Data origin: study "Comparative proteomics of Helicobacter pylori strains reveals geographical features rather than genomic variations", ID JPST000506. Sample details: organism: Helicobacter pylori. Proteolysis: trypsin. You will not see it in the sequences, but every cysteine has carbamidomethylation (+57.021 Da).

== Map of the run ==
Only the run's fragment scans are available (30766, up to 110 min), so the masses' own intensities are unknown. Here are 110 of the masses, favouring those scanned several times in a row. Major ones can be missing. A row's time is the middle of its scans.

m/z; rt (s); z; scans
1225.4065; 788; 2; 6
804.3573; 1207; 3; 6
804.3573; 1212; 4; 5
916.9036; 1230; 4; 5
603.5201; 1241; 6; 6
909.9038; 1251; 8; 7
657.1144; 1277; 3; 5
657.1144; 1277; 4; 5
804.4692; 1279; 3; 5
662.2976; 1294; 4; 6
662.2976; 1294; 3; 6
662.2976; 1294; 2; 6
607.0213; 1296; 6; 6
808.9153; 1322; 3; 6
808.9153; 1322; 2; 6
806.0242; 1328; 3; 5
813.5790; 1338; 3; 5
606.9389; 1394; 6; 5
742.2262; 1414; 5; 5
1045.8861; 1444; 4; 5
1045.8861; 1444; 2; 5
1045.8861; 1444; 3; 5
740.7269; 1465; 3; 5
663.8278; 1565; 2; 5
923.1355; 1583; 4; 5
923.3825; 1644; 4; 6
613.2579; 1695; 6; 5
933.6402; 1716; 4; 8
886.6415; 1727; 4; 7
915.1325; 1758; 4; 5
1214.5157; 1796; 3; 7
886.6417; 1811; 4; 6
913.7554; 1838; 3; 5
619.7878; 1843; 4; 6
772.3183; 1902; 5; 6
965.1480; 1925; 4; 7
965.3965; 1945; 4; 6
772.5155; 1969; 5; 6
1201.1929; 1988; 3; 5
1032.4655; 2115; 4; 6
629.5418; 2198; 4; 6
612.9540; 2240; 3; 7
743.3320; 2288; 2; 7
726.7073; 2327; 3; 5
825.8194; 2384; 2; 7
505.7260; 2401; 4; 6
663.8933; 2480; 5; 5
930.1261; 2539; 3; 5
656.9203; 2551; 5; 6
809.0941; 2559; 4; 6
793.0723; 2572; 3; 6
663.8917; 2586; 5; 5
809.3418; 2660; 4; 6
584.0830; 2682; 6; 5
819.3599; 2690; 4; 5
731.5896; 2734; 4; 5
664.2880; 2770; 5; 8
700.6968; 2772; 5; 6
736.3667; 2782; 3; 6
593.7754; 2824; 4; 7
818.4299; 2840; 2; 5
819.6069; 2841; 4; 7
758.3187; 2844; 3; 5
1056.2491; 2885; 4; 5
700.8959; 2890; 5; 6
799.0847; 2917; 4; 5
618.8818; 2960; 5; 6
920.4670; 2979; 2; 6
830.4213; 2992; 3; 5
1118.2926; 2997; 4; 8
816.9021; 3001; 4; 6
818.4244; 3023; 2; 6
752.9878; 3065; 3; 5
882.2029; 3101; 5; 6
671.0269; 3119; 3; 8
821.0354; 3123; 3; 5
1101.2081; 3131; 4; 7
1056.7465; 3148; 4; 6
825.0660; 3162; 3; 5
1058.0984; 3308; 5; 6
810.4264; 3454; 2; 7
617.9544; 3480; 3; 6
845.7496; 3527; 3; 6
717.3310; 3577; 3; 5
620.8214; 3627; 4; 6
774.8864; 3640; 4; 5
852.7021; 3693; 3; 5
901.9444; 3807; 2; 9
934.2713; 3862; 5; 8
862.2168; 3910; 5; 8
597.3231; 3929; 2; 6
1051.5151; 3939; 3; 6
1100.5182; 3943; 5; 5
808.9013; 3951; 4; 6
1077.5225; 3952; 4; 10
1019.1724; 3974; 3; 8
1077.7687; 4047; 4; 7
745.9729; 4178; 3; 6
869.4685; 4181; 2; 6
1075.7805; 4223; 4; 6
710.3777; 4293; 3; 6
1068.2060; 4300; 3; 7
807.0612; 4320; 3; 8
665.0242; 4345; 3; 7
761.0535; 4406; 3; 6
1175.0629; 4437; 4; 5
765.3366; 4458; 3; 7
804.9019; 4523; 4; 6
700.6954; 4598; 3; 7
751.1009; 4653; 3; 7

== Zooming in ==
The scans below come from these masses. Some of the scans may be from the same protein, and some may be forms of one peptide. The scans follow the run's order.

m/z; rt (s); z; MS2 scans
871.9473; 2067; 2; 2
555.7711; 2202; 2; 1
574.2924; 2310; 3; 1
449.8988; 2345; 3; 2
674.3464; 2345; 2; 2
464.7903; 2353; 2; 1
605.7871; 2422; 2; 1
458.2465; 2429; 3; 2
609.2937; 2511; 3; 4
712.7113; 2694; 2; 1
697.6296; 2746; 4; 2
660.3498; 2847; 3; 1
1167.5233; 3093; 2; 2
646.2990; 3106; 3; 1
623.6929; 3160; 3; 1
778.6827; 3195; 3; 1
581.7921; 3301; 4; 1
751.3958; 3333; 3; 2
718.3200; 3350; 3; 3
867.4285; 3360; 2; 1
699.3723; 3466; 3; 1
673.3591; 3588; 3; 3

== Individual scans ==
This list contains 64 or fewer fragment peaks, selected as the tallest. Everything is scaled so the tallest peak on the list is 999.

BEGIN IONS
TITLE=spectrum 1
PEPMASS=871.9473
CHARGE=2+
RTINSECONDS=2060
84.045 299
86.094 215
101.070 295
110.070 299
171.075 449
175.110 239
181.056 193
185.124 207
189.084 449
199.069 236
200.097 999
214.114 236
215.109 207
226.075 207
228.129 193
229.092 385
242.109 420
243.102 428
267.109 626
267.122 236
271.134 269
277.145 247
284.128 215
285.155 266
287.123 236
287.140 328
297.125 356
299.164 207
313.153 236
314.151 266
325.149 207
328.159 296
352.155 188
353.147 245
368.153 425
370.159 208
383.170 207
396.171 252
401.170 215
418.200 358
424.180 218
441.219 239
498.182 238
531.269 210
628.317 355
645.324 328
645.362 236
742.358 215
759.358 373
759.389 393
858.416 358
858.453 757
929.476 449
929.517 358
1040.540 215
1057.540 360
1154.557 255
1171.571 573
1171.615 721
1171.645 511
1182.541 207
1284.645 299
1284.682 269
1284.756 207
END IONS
Marked peaks:
418.200	y3 +NER
645.324	y5 +NL
759.389	y6 +N
858.453	y7 +V
929.476	y8 +A
1057.540	y9 +Q
1171.571	y10 +N
1284.682	y11 +I
189.084	b2 +TS
287.140	y2-NH3
628.317	y5-NH3
742.358	y6-NH3
1154.557	y10-NH3
171.075	b2-H2O
242.109	b3-H2O
285.155	internal AVN
328.159	internal VNN
84.045	immonium E-H2O
86.094	immonium L/I
101.070	immonium Q
Best hit: TSAQAINQAVNNLNER
Confidence: 99%
Other contenders: none in contention
Protein: HopQ (hopQ, Q3KRX2)

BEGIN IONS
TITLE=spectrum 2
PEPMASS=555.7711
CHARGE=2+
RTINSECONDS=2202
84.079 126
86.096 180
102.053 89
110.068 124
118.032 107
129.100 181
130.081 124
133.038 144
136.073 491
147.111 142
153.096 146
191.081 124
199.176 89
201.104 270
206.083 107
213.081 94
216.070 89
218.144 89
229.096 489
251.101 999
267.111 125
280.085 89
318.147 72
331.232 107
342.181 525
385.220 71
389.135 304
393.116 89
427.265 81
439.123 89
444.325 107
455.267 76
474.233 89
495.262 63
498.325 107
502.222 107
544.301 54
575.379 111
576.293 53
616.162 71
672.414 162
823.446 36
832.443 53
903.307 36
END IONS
Marked peaks:
147.111	y1 +K
331.232	y3 +IA
444.325	y4 +L
672.414	y6 +PM
832.443	y7 +C
439.123	b3 +DYC
251.101	a2
455.267	internal PMLI
84.079	immonium K-NH3
86.096	immonium L/I
136.073	immonium Y
Best hit: DYCPMLIAK
Confidence: 99%
Other contenders: none in contention
Protein: HopQ (hopQ, Q3KRX2)

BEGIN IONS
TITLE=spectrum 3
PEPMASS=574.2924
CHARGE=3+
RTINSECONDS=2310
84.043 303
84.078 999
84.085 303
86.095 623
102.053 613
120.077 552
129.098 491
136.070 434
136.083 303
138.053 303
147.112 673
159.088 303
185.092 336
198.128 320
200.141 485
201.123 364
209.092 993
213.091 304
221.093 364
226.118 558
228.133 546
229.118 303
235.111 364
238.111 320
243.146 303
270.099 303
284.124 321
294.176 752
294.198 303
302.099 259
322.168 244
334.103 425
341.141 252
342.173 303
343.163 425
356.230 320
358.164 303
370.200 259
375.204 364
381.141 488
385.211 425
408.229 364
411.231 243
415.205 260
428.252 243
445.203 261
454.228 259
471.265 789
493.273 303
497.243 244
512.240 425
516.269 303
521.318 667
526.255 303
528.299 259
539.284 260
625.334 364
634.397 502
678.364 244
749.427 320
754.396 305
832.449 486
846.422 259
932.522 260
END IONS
Marked peaks:
147.112	y1 +K
294.176	y2 +F
521.318	y4 +NL
634.397	y5 +I
749.427	y6 +D
243.146	b2 +NK
356.230	b3 +I
471.265	b4 +D
625.334	b6 +PG
226.118	b2-NH3
454.228	b4-NH3
284.124	internal PGE
343.163	internal DIN
375.204	internal NLF
86.095	immonium L/I
Best hit: NKIDPGEAM(ox)DINLFK
Confidence: 99%
Other contenders: none in contention
Protein: Glutamine synthetase (glnA, P94845)

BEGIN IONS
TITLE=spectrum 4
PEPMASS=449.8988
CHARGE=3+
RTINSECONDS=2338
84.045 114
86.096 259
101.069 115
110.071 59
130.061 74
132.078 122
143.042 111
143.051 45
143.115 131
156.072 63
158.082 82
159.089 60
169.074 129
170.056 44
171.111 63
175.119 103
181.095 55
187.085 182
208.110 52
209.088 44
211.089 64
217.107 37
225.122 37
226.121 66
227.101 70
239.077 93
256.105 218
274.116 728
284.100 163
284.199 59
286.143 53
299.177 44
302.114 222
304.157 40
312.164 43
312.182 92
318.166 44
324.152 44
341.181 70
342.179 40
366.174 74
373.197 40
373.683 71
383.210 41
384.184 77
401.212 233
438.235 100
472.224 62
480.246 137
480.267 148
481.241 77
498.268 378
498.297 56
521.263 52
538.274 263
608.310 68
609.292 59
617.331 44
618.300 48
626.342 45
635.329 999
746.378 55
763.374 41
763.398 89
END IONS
Marked peaks:
312.182	y2 +RH
538.274	y4 +PE
635.329	y5 +P
318.166	y5^2+
763.374	y6 +Q
302.114	b2 +DW
472.224	b4 +LG
618.300	y5-NH3
373.197	y6-H2O^2+
373.683	y6-NH3^2+
608.310	y10-NH3^2+
284.100	b2-H2O
274.116	a2
226.121	internal QP
227.101	internal PE
284.199	internal LGI
84.045	immonium E-H2O
86.096	immonium L/I
110.071	immonium H
159.089	immonium W
Best hit: DWLGIQPPERH
Confidence: 99%
Other contenders: none in contention
Protein: Putative (jhp_0631, Q9ZLE9)

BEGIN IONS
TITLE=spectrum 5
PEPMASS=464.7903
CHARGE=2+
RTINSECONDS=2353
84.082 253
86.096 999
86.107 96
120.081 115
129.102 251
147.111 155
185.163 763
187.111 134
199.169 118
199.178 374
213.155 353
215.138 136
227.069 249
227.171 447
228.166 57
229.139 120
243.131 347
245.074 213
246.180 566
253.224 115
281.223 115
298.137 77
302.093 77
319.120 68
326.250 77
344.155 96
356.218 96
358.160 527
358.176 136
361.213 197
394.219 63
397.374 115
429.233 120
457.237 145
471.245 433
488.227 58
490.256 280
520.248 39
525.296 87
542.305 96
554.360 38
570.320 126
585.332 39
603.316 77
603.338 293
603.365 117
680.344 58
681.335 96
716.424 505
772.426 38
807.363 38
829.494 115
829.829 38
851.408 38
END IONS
Marked peaks:
147.111	y1 +K
246.180	y2 +V
361.213	y3 +D
490.256	y4 +E
603.338	y5 +L
716.424	y6 +L
829.494	y7 +L
326.250	b3 +VLL
129.102	y1-H2O
585.332	y5-H2O
185.163	a2
356.218	internal LLE
358.160	internal LED
471.245	internal LLED
84.082	immonium K-NH3
86.096	immonium L/I
Best hit: VLLLEDVK
Confidence: 99%
Other contenders: none in contention
Protein: Large ribosomal subunit protein bL9 (rplI, A0ABD7CBI0)

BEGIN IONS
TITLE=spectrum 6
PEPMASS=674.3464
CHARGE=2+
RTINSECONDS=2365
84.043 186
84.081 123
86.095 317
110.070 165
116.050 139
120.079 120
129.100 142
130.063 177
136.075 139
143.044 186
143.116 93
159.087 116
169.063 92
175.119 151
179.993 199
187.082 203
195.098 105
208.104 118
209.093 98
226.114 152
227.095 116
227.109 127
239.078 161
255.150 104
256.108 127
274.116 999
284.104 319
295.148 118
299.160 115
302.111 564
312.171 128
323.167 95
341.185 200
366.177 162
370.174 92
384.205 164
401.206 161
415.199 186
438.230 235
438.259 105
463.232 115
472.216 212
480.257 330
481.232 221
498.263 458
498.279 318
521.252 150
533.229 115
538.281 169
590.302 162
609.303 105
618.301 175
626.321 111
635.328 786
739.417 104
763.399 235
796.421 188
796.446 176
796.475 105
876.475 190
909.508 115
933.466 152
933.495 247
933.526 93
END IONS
The same neutral mass as scan 4, in a different charge state and at about the same time. Recurring here: that scan's b2, b4, y4 and y5.
Marked peaks:
538.281	y4
635.328	y5 +P
763.399	y6 +Q
876.475	y7 +I
933.495	y8 +G
302.111	b2 +DW
415.199	b3 +L
472.216	b4 +G
295.148	y2-NH3
521.252	y4-NH3
618.301	y5-NH3
284.104	b2-H2O
274.116	a2
480.257	internal PPER
84.043	immonium E-H2O
86.095	immonium L/I
110.070	immonium H
Best hit: DWLGIQPPERH
Confidence: 99%
Other contenders: none in contention
Protein: Putative (jhp_0631, Q9ZLE9)

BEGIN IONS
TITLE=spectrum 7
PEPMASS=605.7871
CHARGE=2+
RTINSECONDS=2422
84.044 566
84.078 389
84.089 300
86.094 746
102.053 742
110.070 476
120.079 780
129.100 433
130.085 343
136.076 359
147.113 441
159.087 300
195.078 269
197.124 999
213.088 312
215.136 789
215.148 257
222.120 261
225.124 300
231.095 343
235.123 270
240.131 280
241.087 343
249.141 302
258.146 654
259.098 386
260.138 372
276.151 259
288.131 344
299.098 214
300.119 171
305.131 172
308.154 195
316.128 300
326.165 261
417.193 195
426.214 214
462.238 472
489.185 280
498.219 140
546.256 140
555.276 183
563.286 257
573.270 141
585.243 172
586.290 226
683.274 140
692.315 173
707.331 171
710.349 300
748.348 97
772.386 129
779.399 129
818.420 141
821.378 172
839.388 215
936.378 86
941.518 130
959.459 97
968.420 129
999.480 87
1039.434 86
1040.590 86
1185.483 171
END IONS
Marked peaks:
147.113	y1 +K
276.151	y2 +E
462.238	y3 +W
563.286	y4 +T
710.349	y5 +F
839.388	y6 +E
968.420	y7 +E
129.100	y1-H2O
130.085	y1-NH3
258.146	y2-H2O
546.256	y4-NH3
821.378	y6-H2O
225.124	b2-H2O
215.136	a2
84.044	immonium E-H2O
86.094	immonium L/I
120.079	immonium F
Best hit: ELEEFTWEK
Confidence: 99%
Other contenders: none in contention
Protein: S-adenosylmethionine synthase (metK, P56460)

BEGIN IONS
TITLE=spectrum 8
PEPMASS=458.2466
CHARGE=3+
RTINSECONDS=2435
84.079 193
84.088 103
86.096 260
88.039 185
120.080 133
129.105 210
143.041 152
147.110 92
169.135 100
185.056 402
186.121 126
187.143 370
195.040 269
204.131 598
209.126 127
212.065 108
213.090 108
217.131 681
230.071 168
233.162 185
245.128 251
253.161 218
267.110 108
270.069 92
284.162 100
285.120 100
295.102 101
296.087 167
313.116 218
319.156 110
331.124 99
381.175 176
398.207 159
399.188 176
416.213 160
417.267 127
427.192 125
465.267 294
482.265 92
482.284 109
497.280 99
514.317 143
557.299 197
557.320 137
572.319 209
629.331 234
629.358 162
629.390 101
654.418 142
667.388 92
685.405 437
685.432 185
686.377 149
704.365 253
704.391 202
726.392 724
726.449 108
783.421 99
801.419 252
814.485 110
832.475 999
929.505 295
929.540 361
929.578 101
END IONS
Marked peaks:
147.110	y1 +K
204.131	y2 +G
319.156	y3 +D
416.213	y4 +P
572.319	y5 +R
685.405	y6 +L
832.475	y7 +F
929.505	y8 +P
465.267	y8^2+
629.358	y11^2+ +NTL
331.124	b3 +DNT
801.419	b7
398.207	y4-H2O
399.188	y4-NH3
667.388	y6-H2O
212.065	b2-H2O
313.116	b3-H2O
88.039	a1
514.317	internal PFLR
726.392	internal PFLRPD
86.096	immonium L/I
120.080	immonium F
Best hit: DNTLPFLRPDGK
Confidence: 99%
Other contenders: none in contention
Protein: S-adenosylmethionine synthase (metK, P56460)

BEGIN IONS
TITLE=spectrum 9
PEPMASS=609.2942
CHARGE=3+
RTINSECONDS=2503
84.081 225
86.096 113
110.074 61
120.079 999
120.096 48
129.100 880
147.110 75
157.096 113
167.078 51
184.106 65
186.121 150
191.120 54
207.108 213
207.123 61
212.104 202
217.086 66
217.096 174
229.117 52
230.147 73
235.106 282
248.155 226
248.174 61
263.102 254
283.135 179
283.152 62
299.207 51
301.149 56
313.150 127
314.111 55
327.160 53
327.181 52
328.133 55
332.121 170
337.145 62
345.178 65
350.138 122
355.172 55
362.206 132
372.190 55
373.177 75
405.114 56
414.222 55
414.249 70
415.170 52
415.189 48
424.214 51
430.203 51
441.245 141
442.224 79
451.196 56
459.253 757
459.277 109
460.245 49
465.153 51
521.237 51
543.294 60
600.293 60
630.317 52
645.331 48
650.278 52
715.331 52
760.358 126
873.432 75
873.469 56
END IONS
Marked peaks:
147.110	y1 +K
362.206	y3 +NT
459.253	y4 +P
645.331	y6 +AD
760.358	y7 +D
873.432	y8 +I
157.096	b2 +GV
230.147	y2-H2O
345.178	y3-NH3
441.245	y4-H2O
442.224	y4-NH3
129.100	a2
212.104	internal PN
217.096	internal SF-H2O
229.117	internal ID
235.106	internal SF
263.102	internal FD
299.207	internal GKI
301.149	internal DGK
313.150	internal PNT
332.121	internal FDS-H2O
350.138	internal FDS
84.081	immonium K-NH3
86.096	immonium L/I
120.079	immonium F
Best hit: GVFDSFDGKIDADPNTK
Confidence: 90%
Other contenders: none in contention
Protein: Polyisoprenoid-binding protein (HK440_07125, A0A0J8GYW4)

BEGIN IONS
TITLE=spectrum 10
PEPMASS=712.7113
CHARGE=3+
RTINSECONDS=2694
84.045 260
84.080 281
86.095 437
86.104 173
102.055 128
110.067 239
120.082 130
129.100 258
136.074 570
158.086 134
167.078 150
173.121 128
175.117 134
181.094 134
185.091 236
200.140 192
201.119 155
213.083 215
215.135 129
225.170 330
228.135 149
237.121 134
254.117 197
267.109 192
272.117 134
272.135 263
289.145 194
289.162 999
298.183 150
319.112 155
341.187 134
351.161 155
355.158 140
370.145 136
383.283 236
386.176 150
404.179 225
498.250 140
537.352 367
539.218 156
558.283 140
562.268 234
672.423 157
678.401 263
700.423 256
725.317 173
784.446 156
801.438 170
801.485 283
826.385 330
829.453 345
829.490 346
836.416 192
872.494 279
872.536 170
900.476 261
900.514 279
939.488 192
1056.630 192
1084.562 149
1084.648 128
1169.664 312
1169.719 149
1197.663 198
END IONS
Marked peaks:
175.117	y1 +R
289.162	y2 +N
562.268	y5 +S(fo)AS
725.317	y6 +Y
826.385	y7 +T
383.283	b3 +RLI
537.352	b5 +PG
700.423	b6 +Y
829.453	b7 +E
900.476	b8 +A
1084.562	b10 +PS
1197.663	b11 +I
272.135	y2-NH3
672.423	a6
872.494	a8
1169.664	a11
84.045	immonium E-H2O
86.095	immonium L/I
102.055	immonium E
136.074	immonium Y
Best hit: RLIPGYEAPSILTYS(fo)ASNR
Confidence: 45%
Other contenders: RLIPGYEAPSILTYSAS(fo)NR - 45%
Localization is not certain.
Protein: a variant or close relative of Glutamine synthetase (glnA, P94845)

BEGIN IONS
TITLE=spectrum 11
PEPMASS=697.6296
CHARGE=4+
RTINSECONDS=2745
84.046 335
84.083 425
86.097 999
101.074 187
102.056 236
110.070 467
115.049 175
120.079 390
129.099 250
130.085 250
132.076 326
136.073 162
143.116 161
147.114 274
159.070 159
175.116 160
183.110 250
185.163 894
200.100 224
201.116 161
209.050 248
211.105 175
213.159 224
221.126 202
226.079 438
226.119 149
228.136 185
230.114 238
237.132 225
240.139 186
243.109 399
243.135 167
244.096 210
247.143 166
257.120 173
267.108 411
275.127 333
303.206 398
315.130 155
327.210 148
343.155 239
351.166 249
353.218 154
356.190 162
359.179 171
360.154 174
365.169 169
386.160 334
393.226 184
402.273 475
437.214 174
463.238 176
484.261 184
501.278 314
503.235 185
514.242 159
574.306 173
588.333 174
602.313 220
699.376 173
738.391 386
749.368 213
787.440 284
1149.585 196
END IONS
Marked peaks:
147.114	y1 +K
303.206	y3 +GV
402.273	y4 +V
588.333	y6 +GE
787.440	y8 +AQ
213.159	b2 +VL
327.210	b3 +N
130.085	y1-NH3
699.376	y7-NH3
185.163	a2
315.130	internal QGE
437.214	internal HEVA
84.046	immonium E-H2O
84.083	immonium K-NH3
86.097	immonium L/I
102.056	immonium E
110.070	immonium H
120.079	immonium F
Best hit: VLNQVGLETFVVHHEVAQAQGEVGVK
Confidence: 60%
Other contenders: none of these - 40%
Protein: Glutamine synthetase (glnA, P94845), if the peptide is right

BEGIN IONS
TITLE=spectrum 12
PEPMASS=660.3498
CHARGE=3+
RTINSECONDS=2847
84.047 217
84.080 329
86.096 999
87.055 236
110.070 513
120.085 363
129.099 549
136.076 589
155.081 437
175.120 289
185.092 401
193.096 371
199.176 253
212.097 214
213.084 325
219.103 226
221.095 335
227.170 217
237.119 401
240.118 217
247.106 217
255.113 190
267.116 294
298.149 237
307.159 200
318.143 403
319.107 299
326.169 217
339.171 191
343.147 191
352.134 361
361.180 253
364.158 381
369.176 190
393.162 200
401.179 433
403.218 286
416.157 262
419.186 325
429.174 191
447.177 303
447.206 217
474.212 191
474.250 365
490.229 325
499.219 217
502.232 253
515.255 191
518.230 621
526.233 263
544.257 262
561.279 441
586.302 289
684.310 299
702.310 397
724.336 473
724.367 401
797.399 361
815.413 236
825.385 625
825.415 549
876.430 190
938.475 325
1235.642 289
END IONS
Marked peaks:
175.120	y1 +R
474.250	y4 +ANN
561.279	y5 +S
724.336	y6 +Y
825.385	y7 +T
938.475	y8 +L
1235.642	y11 +PSI
544.257	y5-NH3
518.230	internal PGYEA
86.096	immonium L/I
87.055	immonium N
136.076	immonium Y
Best hit: LIPGYEAPSILTYSANNR
Confidence: 90%
Other contenders: none in contention
Protein: Glutamine synthetase (glnA, P94845)

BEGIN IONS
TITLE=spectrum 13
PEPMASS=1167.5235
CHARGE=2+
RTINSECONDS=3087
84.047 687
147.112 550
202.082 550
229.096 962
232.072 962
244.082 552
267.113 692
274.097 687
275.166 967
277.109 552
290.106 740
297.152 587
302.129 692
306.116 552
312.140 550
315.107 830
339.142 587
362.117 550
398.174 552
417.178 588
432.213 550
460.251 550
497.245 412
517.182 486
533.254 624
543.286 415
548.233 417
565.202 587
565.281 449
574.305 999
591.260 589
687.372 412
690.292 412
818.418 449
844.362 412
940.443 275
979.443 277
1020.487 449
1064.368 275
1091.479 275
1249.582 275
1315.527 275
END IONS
Marked peaks:
147.112	y1 +K
275.166	y2 +Q
460.251	y4 +NA
574.305	y5 +N
687.372	y6 +I
818.418	y7 +M
1020.487	y9 +SD
1249.582	y12 +SAA
202.082	b2 +NS
362.117	b3 +C
Best hit: NSCATFGAEFSAASDMINNAQK
Confidence: 90%
Other contenders: none in contention
Protein: a variant or close relative of HopQ (hopQ, Q3KRX2)

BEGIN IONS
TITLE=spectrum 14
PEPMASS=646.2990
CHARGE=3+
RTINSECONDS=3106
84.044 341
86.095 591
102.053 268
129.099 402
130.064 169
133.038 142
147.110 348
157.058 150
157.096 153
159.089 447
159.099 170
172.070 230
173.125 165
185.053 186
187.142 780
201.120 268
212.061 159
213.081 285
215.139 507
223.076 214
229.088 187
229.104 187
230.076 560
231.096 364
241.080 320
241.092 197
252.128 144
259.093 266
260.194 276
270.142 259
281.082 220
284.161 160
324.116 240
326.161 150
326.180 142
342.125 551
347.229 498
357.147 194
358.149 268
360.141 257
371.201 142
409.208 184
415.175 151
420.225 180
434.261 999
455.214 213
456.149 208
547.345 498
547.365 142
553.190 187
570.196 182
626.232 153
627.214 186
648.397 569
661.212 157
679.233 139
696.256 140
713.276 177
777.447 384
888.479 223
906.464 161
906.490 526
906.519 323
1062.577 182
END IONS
Marked peaks:
147.110	y1 +K
260.194	y2 +L
347.229	y3 +S
434.261	y4 +S
547.345	y5 +L
648.397	y6 +T
777.447	y7 +E
906.490	y8 +E
1062.577	y10 +GV
415.175	b3 +NNW
888.479	y8-H2O
570.196	b5-NH3
626.232	b6-H2O
627.214	b6-NH3
230.076	internal GN(deam)G
358.149	internal NWG
360.141	internal EET
84.044	immonium E-H2O
86.095	immonium L/I
Best hit: NNWGN(deam)GCAGVEETLSSLK
Confidence: 45%
Other contenders: NN(deam)WGNGCAGVEETLSSLK - 35%; N(deam)NWGNGCAGVEETLSSLK - 15%
Localization is not certain.
Protein: HopQ (hopQ, Q3KRX2)

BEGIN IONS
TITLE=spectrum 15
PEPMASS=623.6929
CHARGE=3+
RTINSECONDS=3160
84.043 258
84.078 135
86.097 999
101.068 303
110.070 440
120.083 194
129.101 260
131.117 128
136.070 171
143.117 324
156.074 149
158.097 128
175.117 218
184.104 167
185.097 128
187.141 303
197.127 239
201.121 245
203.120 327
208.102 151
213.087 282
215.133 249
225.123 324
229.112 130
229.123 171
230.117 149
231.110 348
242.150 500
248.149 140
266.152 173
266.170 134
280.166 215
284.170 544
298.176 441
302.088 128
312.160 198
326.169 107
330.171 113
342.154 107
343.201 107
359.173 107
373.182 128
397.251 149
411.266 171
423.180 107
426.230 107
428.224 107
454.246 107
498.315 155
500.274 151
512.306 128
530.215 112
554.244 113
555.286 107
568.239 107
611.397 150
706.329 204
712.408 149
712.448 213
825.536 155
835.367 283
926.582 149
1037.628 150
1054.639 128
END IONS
Marked peaks:
284.170	y2 +HK
397.251	y3 +I
498.315	y4 +T
611.397	y5 +L
712.448	y6 +T
825.536	y7 +I
926.582	y8 +T
1054.639	y9 +Q
242.150	b2 +LQ
1037.628	y9-NH3
225.123	b2-NH3
454.246	b4-H2O
312.160	internal VET-H2O
330.171	internal VET
343.201	internal TLQ
86.097	immonium L/I
110.070	immonium H
Best hit: LQMVETLQTITLTIHK
Confidence: 99%
Other contenders: none in contention
Protein: Large ribosomal subunit protein bL9 (rplI, A0ABD7CBI0)

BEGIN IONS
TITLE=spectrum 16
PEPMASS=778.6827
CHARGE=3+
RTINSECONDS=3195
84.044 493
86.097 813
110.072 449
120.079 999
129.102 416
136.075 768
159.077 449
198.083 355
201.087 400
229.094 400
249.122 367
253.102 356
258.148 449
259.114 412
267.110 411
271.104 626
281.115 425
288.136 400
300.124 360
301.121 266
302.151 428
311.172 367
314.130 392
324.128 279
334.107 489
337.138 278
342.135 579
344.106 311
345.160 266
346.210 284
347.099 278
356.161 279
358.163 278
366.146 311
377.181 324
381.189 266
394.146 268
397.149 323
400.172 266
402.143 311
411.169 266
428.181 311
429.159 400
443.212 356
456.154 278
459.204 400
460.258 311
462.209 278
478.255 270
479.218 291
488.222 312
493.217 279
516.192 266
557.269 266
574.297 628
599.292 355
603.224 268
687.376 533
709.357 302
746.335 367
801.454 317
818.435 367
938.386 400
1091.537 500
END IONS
Same neutral mass as scan 13, in a different charge state, but 2 min later. Recurring here: that scan's y4, y5, y6 and y7.
Marked peaks:
346.210	y3 +AQK
460.258	y4 +N
574.297	y5 +N
687.376	y6 +I
818.435	y7 +M
1091.537	y10 +ASD
938.386	b9
129.102	y1-H2O
258.148	y2-NH3
557.269	y5-NH3
344.106	b3-H2O
516.192	b5-H2O
84.044	immonium E-H2O
86.097	immonium L/I
120.079	immonium F
Best hit: NSCATFGAEFSAASDMINNAQK
Confidence: 90%
Other contenders: none in contention
Protein: a variant or close relative of HopQ (hopQ, Q3KRX2)

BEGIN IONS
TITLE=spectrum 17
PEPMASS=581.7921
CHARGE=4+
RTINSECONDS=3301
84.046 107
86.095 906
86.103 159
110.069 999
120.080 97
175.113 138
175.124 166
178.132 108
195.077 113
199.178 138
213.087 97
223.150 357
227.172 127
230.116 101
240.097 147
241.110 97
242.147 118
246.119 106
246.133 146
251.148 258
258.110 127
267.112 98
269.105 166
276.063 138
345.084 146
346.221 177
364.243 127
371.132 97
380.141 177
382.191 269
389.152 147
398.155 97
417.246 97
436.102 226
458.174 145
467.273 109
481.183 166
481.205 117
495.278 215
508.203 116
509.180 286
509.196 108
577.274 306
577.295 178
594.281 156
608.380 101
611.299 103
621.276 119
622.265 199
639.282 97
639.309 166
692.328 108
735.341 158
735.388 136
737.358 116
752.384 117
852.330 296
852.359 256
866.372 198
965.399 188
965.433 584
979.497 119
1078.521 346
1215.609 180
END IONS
Marked peaks:
417.246	y3 +IER
577.274	y4 +C
852.330	y6 +CD
965.433	y7 +L
1078.521	y8 +I
242.147	b2 +IQ
639.282	b5 +EMH
752.384	b6 +I
621.276	b5-H2O
622.265	b5-NH3
735.341	b6-NH3
611.299	a5
577.295	prec-H2O^4+
382.191	internal MHI
495.278	internal MHIL
86.095	immonium L/I
110.069	immonium H
Best hit: IQEMHILMIHILCDCIER
Confidence: 90%
Other contenders: none in contention
Protein: Phosphoheptose isomerase (gmhA, A0AAW8XFZ1)

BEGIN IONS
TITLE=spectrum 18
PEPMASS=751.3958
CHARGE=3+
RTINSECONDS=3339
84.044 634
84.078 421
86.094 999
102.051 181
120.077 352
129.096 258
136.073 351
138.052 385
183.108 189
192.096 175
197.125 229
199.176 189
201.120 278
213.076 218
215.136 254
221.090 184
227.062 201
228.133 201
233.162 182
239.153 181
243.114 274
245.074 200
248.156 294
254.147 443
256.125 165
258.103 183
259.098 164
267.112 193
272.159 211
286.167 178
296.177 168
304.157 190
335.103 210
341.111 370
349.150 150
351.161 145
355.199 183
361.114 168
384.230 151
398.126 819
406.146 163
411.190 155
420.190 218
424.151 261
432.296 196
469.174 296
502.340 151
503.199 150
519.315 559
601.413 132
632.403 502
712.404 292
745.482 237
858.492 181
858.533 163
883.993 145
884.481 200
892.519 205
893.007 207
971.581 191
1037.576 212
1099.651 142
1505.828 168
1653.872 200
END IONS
Marked peaks:
502.340	y4
601.413	y5 +V
858.492	y8 +GEA
971.581	y9 +I
1099.651	y10 +Q
1505.828	y14
245.074	b2 +ED
341.111	b3-H2O
398.126	b4-H2O
469.174	b5-H2O
349.150	internal GYQ
84.044	immonium E-H2O
86.094	immonium L/I
136.073	immonium Y
Best hit: EDNGAFLSVGYQIGEAVQKVK
Confidence: 90%
Other contenders: none in contention
Protein: HopQ (hopQ, Q3KRX2)

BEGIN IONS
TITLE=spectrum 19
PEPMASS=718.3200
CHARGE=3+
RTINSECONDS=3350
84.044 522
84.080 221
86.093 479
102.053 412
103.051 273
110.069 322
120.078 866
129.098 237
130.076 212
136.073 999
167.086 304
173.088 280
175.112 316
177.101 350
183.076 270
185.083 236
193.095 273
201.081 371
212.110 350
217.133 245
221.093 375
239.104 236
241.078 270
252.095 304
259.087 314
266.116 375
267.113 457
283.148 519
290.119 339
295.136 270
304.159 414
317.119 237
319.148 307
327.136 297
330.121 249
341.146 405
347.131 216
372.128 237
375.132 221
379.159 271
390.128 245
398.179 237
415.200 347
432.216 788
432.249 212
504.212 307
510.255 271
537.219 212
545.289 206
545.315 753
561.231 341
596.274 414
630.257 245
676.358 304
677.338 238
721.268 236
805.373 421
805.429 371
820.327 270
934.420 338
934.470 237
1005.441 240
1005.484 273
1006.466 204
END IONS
Marked peaks:
304.159	y2 +ER
432.216	y3 +Q
805.373	y6 +EML
934.420	y7 +E
183.076	b2-H2O
341.146	b4-H2O
561.231	b6-H2O
820.327	b8-H2O
102.053	a1
173.088	a2
379.159	internal TGYG
390.128	internal EEM
84.044	immonium E-H2O
120.078	immonium F
136.073	immonium Y
Best hit: EATGYGCVYFAEEMLQER
Confidence: 90%
Other contenders: none in contention
Protein: NADP-specific glutamate dehydrogenase (gdhA, P55990)

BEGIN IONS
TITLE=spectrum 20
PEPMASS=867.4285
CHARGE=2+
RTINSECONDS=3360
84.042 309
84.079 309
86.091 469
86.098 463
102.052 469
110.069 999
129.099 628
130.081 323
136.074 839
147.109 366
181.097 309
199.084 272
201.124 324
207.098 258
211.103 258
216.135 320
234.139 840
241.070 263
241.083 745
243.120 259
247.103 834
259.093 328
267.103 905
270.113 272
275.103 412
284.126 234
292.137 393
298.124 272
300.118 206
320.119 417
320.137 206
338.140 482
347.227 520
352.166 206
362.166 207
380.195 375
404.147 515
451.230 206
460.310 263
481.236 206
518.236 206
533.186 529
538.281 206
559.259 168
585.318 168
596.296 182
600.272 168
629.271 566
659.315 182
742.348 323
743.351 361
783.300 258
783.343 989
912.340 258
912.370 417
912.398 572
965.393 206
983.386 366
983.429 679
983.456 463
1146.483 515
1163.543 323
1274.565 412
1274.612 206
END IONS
Marked peaks:
347.227	y3 +LSK
460.310	y4 +I
275.103	b2 +(pyro)-QY
404.147	b3 +E
533.186	b4 +E
783.343	b6 +IH
912.370	b7 +E
983.429	b8 +A
1146.483	b9 +Y
216.135	y2-H2O
965.393	b8-H2O
742.348	b12-NH3^2+
380.195	internal EIH
451.230	internal IHEA
84.079	immonium K-NH3
86.098	immonium L/I
110.069	immonium H
136.074	immonium Y
Best hit: (pyro)-QYEEIHEAYQILSK
Confidence: 99%
Other contenders: none in contention
Protein: HopQ (hopQ, Q3KRX2)

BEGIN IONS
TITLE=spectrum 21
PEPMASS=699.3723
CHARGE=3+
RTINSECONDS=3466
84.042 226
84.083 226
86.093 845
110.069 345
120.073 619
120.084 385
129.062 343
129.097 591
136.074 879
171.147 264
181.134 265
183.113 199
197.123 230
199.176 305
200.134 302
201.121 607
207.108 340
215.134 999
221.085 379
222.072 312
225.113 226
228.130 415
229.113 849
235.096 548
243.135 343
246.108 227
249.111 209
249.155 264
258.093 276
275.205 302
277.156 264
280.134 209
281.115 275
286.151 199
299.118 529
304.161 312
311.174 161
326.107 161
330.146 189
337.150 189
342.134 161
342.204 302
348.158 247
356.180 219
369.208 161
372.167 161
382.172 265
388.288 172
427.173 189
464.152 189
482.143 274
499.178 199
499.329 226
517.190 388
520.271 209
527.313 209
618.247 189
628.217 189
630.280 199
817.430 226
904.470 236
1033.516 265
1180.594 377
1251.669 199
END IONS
Marked peaks:
275.205	y2 +KK
388.288	y3 +I
817.430	y7
904.470	y8 +S
1033.516	y9 +E
1180.594	y10 +F
228.130	b3 +GAV
499.329	y4-H2O
200.134	a3
86.093	immonium L/I
136.074	immonium Y
Best hit: GAVVELLYAFESGNEEIKK
Confidence: 90%
Other contenders: none in contention
Protein: Transcription antitermination protein NusB (nusB, O24853)

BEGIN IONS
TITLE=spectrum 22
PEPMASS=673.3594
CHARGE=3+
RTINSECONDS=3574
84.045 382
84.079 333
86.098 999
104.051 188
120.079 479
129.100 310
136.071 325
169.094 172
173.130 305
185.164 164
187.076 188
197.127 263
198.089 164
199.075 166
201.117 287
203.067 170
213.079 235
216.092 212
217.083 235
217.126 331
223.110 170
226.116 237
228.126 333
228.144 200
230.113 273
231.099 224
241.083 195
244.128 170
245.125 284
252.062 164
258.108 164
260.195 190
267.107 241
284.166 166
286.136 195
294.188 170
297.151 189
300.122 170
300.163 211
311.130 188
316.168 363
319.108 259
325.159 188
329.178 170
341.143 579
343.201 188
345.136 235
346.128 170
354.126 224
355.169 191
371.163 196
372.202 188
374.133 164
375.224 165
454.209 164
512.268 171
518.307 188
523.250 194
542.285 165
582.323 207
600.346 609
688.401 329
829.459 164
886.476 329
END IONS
Marked peaks:
260.195	y2 +LK
375.224	y3 +D
600.346	y5 +PQ
886.476	y8 +GTQ
345.136	b3 +NTE
582.323	y5-H2O
198.089	b2-H2O
199.075	b2-NH3
316.168	internal PFA
84.045	immonium E-H2O
86.098	immonium L/I
120.079	immonium F
Best hit: NTEIFPFAVLGTQPQDLK
Confidence: 90%
Other contenders: none in contention
Protein: Acyl-[acyl-carrier-protein]--UDP-N-acetylglucosamine O-acyltransferase (lpxA, O25927)

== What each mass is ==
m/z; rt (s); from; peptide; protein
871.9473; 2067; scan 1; TSAQAINQAVNNLNER; hopQ
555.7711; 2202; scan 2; DYCPMLIAK; hopQ
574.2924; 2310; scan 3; NKIDPGEAM(ox)DINLFK; glnA
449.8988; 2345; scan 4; DWLGIQPPERH; Putative (Q9ZLE9)
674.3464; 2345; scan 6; DWLGIQPPERH; Putative (Q9ZLE9)
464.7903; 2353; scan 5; VLLLEDVK; rplI
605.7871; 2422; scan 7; ELEEFTWEK; metK
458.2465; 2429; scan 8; DNTLPFLRPDGK; metK
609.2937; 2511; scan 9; GVFDSFDGKIDADPNTK; Polyisoprenoid-binding protein (A0A0J8GYW4)
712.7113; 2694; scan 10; RLIPGYEAPSILTYS(fo)ASNR (site uncertain); a variant or close relative of glnA
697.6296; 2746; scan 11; VLNQVGLETFVVHHEVAQAQGEVGVK (uncertain); glnA, if the peptide is right
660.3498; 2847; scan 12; LIPGYEAPSILTYSANNR; glnA
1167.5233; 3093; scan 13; NSCATFGAEFSAASDMINNAQK; a variant or close relative of hopQ
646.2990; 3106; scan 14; NNWGN(deam)GCAGVEETLSSLK (site uncertain); hopQ
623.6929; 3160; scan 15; LQMVETLQTITLTIHK; rplI
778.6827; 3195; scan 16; NSCATFGAEFSAASDMINNAQK; a variant or close relative of hopQ
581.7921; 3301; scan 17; IQEMHILMIHILCDCIER; gmhA
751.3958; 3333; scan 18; EDNGAFLSVGYQIGEAVQKVK; hopQ
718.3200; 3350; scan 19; EATGYGCVYFAEEMLQER; gdhA
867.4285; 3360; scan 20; (pyro)-QYEEIHEAYQILSK; hopQ
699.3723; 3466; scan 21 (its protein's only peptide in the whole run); GAVVELLYAFESGNEEIKK; nusB (rests on one peptide)
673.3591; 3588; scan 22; NTEIFPFAVLGTQPQDLK; lpxA

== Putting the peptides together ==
- Scans 1, 2, 13, 14, 16, 18 and 20: 6 peptides of HopQ (hopQ, Q3KRX2) or of its close relatives.
- Scans 3, 10 and 12: 3 peptides of Glutamine synthetase (glnA, P94845) or of its close relatives. Scan 11 may belong here too.
- Scans 5 and 15: 2 peptides of Large ribosomal subunit protein bL9 (rplI, A0ABD7CBI0). These scans cover residues 3-10 and 66-81 of its 149 residues.
- Scans 7 and 8: 2 peptides of S-adenosylmethionine synthase (metK, P56460). These scans cover residues 155-166 and 364-372 of its 385 residues.